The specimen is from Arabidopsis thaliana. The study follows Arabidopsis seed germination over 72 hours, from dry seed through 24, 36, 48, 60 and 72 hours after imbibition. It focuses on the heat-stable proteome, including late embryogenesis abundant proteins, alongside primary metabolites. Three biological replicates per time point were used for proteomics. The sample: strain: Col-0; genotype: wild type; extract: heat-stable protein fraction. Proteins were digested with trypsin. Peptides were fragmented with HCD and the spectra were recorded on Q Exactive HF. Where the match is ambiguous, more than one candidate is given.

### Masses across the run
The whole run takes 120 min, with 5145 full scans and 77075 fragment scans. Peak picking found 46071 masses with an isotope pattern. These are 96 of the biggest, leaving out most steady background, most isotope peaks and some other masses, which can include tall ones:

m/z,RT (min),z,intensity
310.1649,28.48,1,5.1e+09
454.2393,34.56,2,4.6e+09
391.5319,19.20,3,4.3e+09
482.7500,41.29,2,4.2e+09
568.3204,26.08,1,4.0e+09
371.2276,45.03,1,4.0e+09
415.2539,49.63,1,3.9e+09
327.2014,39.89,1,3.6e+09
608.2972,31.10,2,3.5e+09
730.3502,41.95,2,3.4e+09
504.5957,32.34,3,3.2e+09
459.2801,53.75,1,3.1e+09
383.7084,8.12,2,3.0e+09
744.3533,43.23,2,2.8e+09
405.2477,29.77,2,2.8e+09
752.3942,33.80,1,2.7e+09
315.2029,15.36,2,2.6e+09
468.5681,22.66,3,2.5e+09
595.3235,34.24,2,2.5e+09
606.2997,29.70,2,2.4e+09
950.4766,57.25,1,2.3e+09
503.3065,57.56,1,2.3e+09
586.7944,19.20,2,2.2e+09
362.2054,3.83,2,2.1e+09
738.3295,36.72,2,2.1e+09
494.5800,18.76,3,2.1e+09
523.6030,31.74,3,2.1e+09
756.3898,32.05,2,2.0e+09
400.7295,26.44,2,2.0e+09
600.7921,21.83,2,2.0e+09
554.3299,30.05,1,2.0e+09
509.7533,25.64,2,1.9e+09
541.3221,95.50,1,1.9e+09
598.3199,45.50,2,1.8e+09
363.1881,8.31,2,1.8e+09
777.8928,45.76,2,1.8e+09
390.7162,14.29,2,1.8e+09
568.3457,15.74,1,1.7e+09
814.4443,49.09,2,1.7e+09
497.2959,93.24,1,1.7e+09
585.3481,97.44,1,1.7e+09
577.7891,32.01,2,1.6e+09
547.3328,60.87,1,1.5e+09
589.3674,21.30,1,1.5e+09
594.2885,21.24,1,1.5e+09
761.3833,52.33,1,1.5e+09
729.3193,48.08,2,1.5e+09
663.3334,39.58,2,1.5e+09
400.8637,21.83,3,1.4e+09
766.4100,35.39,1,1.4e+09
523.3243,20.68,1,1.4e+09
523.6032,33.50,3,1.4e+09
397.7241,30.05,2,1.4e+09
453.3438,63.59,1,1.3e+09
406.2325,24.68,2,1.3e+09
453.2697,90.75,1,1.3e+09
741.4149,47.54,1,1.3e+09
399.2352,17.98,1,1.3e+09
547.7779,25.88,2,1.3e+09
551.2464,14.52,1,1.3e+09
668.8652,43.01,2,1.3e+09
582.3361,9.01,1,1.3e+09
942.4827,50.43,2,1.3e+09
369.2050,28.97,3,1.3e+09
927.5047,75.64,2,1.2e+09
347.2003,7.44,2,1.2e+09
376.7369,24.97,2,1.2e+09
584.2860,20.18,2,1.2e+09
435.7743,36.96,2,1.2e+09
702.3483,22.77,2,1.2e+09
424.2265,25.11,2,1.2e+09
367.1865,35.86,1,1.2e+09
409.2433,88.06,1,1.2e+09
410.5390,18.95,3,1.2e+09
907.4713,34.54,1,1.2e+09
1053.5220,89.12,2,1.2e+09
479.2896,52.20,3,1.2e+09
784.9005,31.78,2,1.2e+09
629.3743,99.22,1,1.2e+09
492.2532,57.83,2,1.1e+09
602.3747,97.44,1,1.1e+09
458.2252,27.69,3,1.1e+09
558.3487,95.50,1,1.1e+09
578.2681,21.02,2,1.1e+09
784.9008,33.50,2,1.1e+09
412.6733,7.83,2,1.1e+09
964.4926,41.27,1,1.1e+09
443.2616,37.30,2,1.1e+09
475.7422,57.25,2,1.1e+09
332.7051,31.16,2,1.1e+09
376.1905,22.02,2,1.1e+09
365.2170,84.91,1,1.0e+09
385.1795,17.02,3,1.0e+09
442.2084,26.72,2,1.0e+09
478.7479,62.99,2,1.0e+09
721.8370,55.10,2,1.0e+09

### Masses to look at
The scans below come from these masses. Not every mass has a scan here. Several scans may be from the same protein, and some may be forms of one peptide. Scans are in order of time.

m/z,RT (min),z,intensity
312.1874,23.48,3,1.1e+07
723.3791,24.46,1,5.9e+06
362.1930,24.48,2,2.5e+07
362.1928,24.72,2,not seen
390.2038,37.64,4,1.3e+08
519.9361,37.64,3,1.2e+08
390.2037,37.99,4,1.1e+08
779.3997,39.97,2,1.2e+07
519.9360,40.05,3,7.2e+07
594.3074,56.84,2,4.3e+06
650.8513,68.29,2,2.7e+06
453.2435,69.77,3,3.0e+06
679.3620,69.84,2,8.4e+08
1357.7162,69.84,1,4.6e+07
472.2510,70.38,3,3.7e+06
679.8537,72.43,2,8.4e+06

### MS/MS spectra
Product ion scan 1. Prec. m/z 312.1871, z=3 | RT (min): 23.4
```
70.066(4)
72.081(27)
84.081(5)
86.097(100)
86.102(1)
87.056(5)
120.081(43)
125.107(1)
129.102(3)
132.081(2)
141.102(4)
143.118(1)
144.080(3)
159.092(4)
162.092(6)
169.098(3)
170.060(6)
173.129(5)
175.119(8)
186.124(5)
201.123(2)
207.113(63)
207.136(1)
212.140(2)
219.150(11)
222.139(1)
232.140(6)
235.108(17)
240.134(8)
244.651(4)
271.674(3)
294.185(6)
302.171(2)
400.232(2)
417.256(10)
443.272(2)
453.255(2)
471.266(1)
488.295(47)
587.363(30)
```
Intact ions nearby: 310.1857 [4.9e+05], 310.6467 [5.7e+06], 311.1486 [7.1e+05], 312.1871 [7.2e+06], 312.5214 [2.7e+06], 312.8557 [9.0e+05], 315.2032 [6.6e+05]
Peak assignments:
imm V: 72.081
imm L/I: 86.097
imm F: 120.081
a2: 173.129
y1: 175.119
b2: 201.123
SF-28 internal: 207.113
y2: 232.140
SF internal: 235.108
y4^2: 244.651
y5^2: 294.185
y3-17: 400.232
y3: 417.256
y4-17: 471.266
y4: 488.295
y5: 587.363
Best candidate: LSFVAK[+57.0215]GR
Conf.: high
Other possibilities: none
Source protein: 12S seed storage protein CRA1 (CRA1, P15455)

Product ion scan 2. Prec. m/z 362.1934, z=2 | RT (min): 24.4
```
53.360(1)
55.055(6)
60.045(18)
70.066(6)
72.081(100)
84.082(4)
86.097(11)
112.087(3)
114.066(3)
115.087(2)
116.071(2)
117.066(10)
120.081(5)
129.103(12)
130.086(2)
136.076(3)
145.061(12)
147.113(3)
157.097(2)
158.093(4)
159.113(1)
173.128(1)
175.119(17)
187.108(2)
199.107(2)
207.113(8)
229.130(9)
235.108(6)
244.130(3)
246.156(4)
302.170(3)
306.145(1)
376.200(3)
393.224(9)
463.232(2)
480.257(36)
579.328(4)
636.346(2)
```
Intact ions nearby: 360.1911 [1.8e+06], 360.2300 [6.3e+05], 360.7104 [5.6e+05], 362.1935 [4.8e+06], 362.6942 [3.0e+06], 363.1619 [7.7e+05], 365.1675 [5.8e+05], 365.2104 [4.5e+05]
Peak assignments:
a1: 60.045
imm V: 72.081
imm R-17: 112.087
a2: 117.066
imm F: 120.081
GV-28 internal: 129.103
b2: 145.061
GV internal: 157.097
y1-17: 158.093
VS-28 internal: 159.113
y1: 175.119
VS internal: 187.108
SF-28 internal: 207.113
y2-17: 229.130
SF internal: 235.108
b3: 244.130
y2: 246.156
SFA internal: 306.145
y3-17: 376.200
y3: 393.224
y4-17: 463.232
y4: 480.257
y5: 579.328
y6: 636.346
Best candidate: SGVSFAR
Conf.: very high
Other possibilities: none
Source protein: 12S seed storage protein CRA1 (CRA1, P15455)

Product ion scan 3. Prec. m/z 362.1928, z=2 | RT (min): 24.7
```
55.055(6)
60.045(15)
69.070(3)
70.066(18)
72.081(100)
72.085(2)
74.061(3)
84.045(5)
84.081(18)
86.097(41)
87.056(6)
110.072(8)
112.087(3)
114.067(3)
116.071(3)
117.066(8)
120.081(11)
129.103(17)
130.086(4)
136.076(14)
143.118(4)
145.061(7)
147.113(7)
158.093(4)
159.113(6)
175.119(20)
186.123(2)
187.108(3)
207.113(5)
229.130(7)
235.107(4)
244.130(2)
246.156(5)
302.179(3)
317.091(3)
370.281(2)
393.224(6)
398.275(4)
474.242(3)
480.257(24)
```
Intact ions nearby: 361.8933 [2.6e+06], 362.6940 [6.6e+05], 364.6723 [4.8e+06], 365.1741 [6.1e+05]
The same precursor as scan 2 and at about the same time. The peaks in common include scan 2's b2, b3, y1, y2, y3 and y4.
Peak assignments:
a1: 60.045
imm V: 72.081
imm R-17: 112.087
a2: 117.066
imm F: 120.081
b2: 145.061
y1-17: 158.093
VS-28 internal: 159.113
y1: 175.119
VS internal: 187.108
SF-28 internal: 207.113
y2-17: 229.130
SF internal: 235.107
b3: 244.130
y2: 246.156
y3: 393.224
y4: 480.257
Best candidate: SGVSFAR
Conf.: very high
Other possibilities: none
Source protein: 12S seed storage protein CRA1 (CRA1, P15455)

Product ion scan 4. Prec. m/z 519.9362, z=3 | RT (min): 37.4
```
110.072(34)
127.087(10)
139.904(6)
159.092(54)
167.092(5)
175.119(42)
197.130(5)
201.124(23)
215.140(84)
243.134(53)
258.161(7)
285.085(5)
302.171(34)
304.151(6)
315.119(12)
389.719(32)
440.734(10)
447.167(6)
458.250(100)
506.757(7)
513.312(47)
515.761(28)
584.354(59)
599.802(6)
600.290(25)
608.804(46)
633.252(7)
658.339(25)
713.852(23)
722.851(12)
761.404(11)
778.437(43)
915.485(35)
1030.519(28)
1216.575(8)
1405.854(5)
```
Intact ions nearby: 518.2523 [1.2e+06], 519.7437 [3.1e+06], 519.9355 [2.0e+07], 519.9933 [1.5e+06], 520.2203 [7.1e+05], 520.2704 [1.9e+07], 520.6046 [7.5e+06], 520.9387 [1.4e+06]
Peak assignments:
imm H: 110.072
imm W: 159.092
y1: 175.119
a2: 215.140
b2: 243.134
y6^2: 389.719
y7^2: 458.250
y8-18^2: 506.757
y4: 513.312
y8^2: 515.761
y5: 584.354
y9-18^2: 599.802
y9-17^2: 600.290
y9^2: 608.804
WDHH[+57.0215] internal: 633.252
y10^2: 658.339
y11-18^2: 713.852
y11^2: 722.851
y6-17: 761.404
y6: 778.437
y7: 915.485
y8: 1030.519
Best candidate: IEVWDHH[+57.0215]APQLR
Conf.: high
Other possibilities: none
Source protein: 12S seed storage protein CRA1 (CRA1, P15455) (or a close relative)

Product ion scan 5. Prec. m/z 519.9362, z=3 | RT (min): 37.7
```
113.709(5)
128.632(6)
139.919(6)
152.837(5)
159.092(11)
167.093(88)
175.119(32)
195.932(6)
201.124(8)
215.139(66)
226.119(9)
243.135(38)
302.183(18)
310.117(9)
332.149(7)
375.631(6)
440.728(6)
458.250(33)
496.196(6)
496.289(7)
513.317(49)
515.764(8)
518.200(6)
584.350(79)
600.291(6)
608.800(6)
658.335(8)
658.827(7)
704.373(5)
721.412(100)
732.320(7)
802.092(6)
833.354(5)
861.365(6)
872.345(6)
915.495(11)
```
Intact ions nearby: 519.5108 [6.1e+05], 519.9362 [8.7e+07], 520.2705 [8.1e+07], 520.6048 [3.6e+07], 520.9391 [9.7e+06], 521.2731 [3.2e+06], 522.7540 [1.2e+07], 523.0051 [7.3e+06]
Same precursor as scan 4 and at about the same time. A modification may sit on another residue here, which would move the fragments between the two sites. Shared peaks include scan 4's y1, y4, y5, y7, y7^2, y8^2, y9^2 and y10^2.
Peak assignments:
imm W: 159.092
y1: 175.119
a2: 215.139
PQ internal: 226.119
b2: 243.135
DH[+57.0215] internal: 310.117
H[+57.0215]H internal: 332.149
y7^2: 458.250
WDH[+57.0215] internal: 496.196
y4-17: 496.289
y4: 513.317
y8^2: 515.764
y5: 584.350
y9-17^2: 600.291
y9^2: 608.800
y10^2: 658.335
y6: 721.412
y7: 915.495
Best candidate: IEVWDH[+57.0215]HAPQLR
Conf.: high
Other possibilities: none
Source protein: 12S seed storage protein CRA1 (CRA1, P15455) (or a close relative)

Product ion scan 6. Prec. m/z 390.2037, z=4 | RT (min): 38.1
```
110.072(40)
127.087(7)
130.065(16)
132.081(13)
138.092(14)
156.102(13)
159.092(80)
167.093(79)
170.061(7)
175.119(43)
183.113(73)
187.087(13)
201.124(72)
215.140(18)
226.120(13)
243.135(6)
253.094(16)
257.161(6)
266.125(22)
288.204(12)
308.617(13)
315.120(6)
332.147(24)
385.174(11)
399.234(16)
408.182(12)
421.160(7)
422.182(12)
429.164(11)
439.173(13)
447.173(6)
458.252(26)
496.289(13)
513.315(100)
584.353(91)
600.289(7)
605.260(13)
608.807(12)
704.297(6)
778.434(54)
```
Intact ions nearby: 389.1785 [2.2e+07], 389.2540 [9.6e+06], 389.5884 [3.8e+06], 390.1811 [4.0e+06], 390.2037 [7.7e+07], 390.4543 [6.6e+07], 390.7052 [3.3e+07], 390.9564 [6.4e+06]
Same neutral mass as scan 4, in a different charge state. Recurring here: scan 4's b2, y1, y4, y5, y6, y7^2 and y9^2.
Peak assignments:
imm H: 110.072
imm W: 159.092
y1: 175.119
a2: 215.140
PQ internal: 226.120
b2: 243.135
DH internal: 253.094
y4^2: 257.161
H[+57.0215]A internal: 266.125
y2: 288.204
HH[+57.0215] internal: 332.147
y3-17: 399.234
WDH internal: 439.173
DHH[+57.0215] internal: 447.173
y7^2: 458.252
y4-17: 496.289
y4: 513.315
y5: 584.353
y9-17^2: 600.289
y9^2: 608.807
y6: 778.434
Best candidate: IEVWDHH[+57.0215]APQLR
Conf.: moderate
Other possibilities: IEVWDH[+57.0215]HAPQLR (very low)
Source protein: 12S seed storage protein CRA1 (CRA1, P15455) (or a close relative), if the peptide is right

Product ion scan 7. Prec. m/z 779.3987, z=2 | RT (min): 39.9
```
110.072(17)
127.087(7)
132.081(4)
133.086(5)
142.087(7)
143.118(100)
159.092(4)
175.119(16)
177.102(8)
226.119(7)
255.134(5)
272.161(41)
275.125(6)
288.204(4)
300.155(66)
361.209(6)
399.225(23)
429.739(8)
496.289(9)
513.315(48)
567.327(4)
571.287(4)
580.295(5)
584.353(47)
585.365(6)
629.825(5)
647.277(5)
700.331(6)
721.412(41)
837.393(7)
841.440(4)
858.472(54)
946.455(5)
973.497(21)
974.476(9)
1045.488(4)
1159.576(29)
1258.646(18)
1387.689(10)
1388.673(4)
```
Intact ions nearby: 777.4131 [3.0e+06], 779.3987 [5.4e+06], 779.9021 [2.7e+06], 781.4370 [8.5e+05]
Same neutral mass as scan 4, in a different charge state, but 2 min later. A modification may sit on another residue here, which would move the fragments between the two sites. Shared peaks include that scan's y1, y4 and y5.
Peak assignments:
imm H: 110.072
a1: 143.118
imm W: 159.092
y1: 175.119
PQ internal: 226.119
a2: 272.161
HH internal: 275.125
y2: 288.204
b2: 300.155
y6^2: 361.209
b3: 399.225
y7^2: 429.739
y4-17: 496.289
y4: 513.315
y5-17: 567.327
y9-18^2: 571.287
y9^2: 580.295
y5: 584.353
y10^2: 629.825
b5: 700.331
y6: 721.412
b6: 837.393
y7-17: 841.440
y7: 858.472
y8: 973.497
b8: 1045.488
y9: 1159.576
y10: 1258.646
y11: 1387.689
Best candidate: [+57.0215]-IEVWDHHAPQLR
Conf.: high
Other possibilities: none
Source protein: 12S seed storage protein CRA1 (CRA1, P15455) (or a close relative)

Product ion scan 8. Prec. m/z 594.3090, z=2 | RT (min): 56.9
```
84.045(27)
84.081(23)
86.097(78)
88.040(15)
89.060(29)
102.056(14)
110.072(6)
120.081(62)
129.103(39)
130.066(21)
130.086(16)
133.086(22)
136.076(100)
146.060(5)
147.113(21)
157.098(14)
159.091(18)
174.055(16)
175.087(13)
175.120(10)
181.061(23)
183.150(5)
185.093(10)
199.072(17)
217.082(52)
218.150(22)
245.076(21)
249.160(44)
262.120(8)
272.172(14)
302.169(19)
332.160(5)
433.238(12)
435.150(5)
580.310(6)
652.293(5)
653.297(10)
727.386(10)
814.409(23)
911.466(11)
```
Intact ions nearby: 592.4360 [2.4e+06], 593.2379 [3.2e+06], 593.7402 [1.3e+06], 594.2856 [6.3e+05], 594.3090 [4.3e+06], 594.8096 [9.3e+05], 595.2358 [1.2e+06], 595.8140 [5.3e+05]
Peak assignments:
imm K-17: 84.081
imm L/I: 86.097
imm F: 120.081
y1-18: 129.103
y1-17: 130.086
imm Y: 136.076
y1: 147.113
PS-28 internal: 157.098
PS internal: 185.093
y2: 218.150
a2: 249.160
FN internal: 262.120
y3-17: 302.169
PSF internal: 332.160
y4: 433.238
y5: 580.310
y6: 727.386
y7: 814.409
y8: 911.466
Best candidate: YLPSFFNTAK
Conf.: very high
Other possibilities: none
Source protein: 12S seed storage protein CRA1 (CRA1, P15455)

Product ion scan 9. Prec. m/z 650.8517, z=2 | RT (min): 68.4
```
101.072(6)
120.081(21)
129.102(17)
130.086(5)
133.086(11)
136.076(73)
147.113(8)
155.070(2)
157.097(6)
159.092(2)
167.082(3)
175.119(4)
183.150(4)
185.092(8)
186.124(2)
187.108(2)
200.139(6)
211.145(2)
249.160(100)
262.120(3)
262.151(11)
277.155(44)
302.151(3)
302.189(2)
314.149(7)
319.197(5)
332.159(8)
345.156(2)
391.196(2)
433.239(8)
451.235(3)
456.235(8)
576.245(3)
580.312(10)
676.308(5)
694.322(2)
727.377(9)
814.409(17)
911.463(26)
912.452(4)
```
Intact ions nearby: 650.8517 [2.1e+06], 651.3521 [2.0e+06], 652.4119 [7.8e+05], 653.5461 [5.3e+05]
Against scan 8, this peptide measures about 113.09 Da heavier. Shared peaks include scan 8's y1, y4, y5, y6, y7 and y8.
Peak assignments:
imm F: 120.081
y1-18: 129.102
y1-17: 130.086
imm Y: 136.076
y1: 147.113
PS-28 internal: 157.097
PS-18 internal: 167.082
LP-28 internal: 183.150
PS internal: 185.092
y2-18: 200.139
LP internal: 211.145
a2: 249.160
FN internal: 262.120
b2: 277.155
PSF-18 internal: 314.149
y3: 319.197
PSF internal: 332.159
y4: 433.239
y8^2: 456.235
y5: 580.312
PSFFNT internal: 694.322
y6: 727.377
y7: 814.409
y8: 911.463
Best candidate: LYLPSFFNTAK
Conf.: very high
Other possibilities: none
Source protein: 12S seed storage protein CRA1 (CRA1, P15455)

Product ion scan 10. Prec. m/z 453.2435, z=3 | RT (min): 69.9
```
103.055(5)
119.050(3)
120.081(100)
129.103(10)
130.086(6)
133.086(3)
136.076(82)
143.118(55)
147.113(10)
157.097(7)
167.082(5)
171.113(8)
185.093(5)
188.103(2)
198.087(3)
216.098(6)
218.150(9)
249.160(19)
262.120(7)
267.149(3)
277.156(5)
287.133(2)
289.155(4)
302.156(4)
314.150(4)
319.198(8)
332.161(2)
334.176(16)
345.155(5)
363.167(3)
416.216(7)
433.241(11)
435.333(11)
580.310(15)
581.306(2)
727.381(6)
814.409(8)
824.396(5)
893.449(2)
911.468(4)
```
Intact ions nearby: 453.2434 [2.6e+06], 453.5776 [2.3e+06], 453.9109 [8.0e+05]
Against scan 9, this peptide measures about 57.02 Da heavier. Recurring here: scan 9's y1, y3, y4, y5, y6, y7 and y8. Shifted by that mass: scan 9's b2 to 334.176 (b3 here).
Peak assignments:
imm F: 120.081
y1-18: 129.103
y1-17: 130.086
imm Y: 136.076
a2: 143.118
y1: 147.113
PS-28 internal: 157.097
PS-18 internal: 167.082
b2: 171.113
PS internal: 185.093
NT-28 internal: 188.103
NT-18 internal: 198.087
NT internal: 216.098
y2: 218.150
LY-28 internal: 249.160
FN internal: 262.120
LY internal: 277.156
NTA internal: 287.133
PSF-18 internal: 314.150
y3: 319.198
PSF internal: 332.161
b3: 334.176
FNT-18 internal: 345.155
FNT internal: 363.167
y4-17: 416.216
y4: 433.241
y5: 580.310
y6: 727.381
y7: 814.409
y8-18: 893.449
y8: 911.468
Best candidate: GLYLPSFFNTAK
Conf.: very high
Other possibilities: none
Source protein: 12S seed storage protein CRA1 (CRA1, P15455)

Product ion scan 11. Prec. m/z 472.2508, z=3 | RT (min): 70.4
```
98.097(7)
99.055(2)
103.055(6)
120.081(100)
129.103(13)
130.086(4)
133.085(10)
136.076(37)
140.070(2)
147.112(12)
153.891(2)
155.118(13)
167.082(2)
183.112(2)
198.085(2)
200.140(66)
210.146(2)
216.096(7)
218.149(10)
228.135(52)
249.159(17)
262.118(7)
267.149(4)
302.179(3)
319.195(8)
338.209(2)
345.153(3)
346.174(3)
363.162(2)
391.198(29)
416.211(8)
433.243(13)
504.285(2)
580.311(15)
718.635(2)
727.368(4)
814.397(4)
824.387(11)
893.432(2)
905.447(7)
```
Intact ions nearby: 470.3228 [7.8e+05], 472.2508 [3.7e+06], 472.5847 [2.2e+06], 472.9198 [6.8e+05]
Against scan 10, the neutral mass is about 57.02 Da heavier. Shared peaks include that scan's y1, y2, y3, y4, y5, y6 and y7. Shifted by that mass: that scan's b2 to 228.135, b3 to 391.198.
Peak assignments:
imm F: 120.081
y1-18: 129.103
y1-17: 130.086
imm Y: 136.076
y1: 147.112
NT-18 internal: 198.085
a2: 200.140
NT internal: 216.096
y2: 218.149
b2: 228.135
FN internal: 262.118
y3: 319.195
b3: 391.198
y4-17: 416.211
y4: 433.243
b4: 504.285
y5: 580.311
y6: 727.368
y7: 814.397
Best candidate: [+57.0215]-GLYLPSFFNTAK
Conf.: moderate
Other possibilities: none
Source protein: 12S seed storage protein CRA1 (CRA1, P15455), if the peptide is right

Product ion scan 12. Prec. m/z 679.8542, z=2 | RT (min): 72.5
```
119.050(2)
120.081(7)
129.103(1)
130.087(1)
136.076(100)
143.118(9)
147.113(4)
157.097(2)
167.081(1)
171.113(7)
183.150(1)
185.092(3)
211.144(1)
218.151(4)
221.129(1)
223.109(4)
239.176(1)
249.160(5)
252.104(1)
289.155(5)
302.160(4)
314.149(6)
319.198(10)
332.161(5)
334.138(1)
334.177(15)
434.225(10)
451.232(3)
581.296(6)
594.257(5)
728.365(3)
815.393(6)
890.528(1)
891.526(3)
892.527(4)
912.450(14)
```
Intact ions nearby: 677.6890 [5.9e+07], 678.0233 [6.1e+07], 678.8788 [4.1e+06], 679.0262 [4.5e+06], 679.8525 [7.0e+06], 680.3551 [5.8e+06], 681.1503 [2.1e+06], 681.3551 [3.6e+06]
Compared with scan 10, the neutral mass is about 0.99 Da heavier. The peaks in common include that scan's b2, b3, y1, y2 and y3. Moved by the same mass: scan 10's y4 to 434.225, y5 to 581.296, y6 to 728.365, y7 to 815.393, y8 to 912.450.
Peak assignments:
imm F: 120.081
y1-18: 129.103
y1-17: 130.087
imm Y: 136.076
a2: 143.118
y1: 147.113
PS-28 internal: 157.097
PS-18 internal: 167.081
b2: 171.113
LP-28 internal: 183.150
PS internal: 185.092
LP internal: 211.144
y2: 218.151
PSF-18 internal: 314.149
y3: 319.198
PSF internal: 332.161
b3: 334.177
y4: 434.225
y5: 581.296
PSFFN[+0.9840] internal: 594.257
y6: 728.365
y7: 815.393
y8: 912.450
Best candidate: GLYLPSFFN[+0.9840]TAK
Conf.: very high
Other possibilities: none
Source protein: 12S seed storage protein CRA1 (CRA1, P15455)

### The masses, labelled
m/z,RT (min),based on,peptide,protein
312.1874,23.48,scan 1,LSFVAK[+57.0215]GR,CRA1
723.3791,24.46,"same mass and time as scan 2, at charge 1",SGVSFAR,CRA1
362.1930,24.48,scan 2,SGVSFAR,CRA1
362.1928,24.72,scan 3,SGVSFAR,CRA1
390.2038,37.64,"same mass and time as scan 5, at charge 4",IEVWDH[+57.0215]HAPQLR,CRA1 (or a close relative)
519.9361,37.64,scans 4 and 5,IEVWDHH[+57.0215]APQLR,CRA1 (or a close relative)
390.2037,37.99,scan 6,IEVWDHH[+57.0215]APQLR (uncertain),"CRA1 (or a close relative), if the peptide is right"
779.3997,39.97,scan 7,[+57.0215]-IEVWDHHAPQLR,CRA1 (or a close relative)
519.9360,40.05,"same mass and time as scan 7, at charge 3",[+57.0215]-IEVWDHHAPQLR,CRA1 (or a close relative)
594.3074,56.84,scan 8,YLPSFFNTAK,CRA1
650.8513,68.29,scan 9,LYLPSFFNTAK,CRA1
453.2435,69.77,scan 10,GLYLPSFFNTAK,CRA1
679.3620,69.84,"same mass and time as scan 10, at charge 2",GLYLPSFFNTAK,CRA1
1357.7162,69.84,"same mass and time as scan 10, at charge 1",GLYLPSFFNTAK,CRA1
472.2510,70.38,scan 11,[+57.0215]-GLYLPSFFNTAK (uncertain),"CRA1, if the peptide is right"
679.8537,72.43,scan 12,GLYLPSFFN[+0.9840]TAK,CRA1

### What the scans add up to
- Scans 1, 2, 3, 4, 5, 7, 8, 9, 10 and 12: 6 peptides of 12S seed storage protein CRA1 (CRA1, P15455). These scans cover residues 57-68, 70-76 and 83-102 of its 472 residues. 1 of the peptides could also come from a close relative. Scans 6 and 11 may belong here too.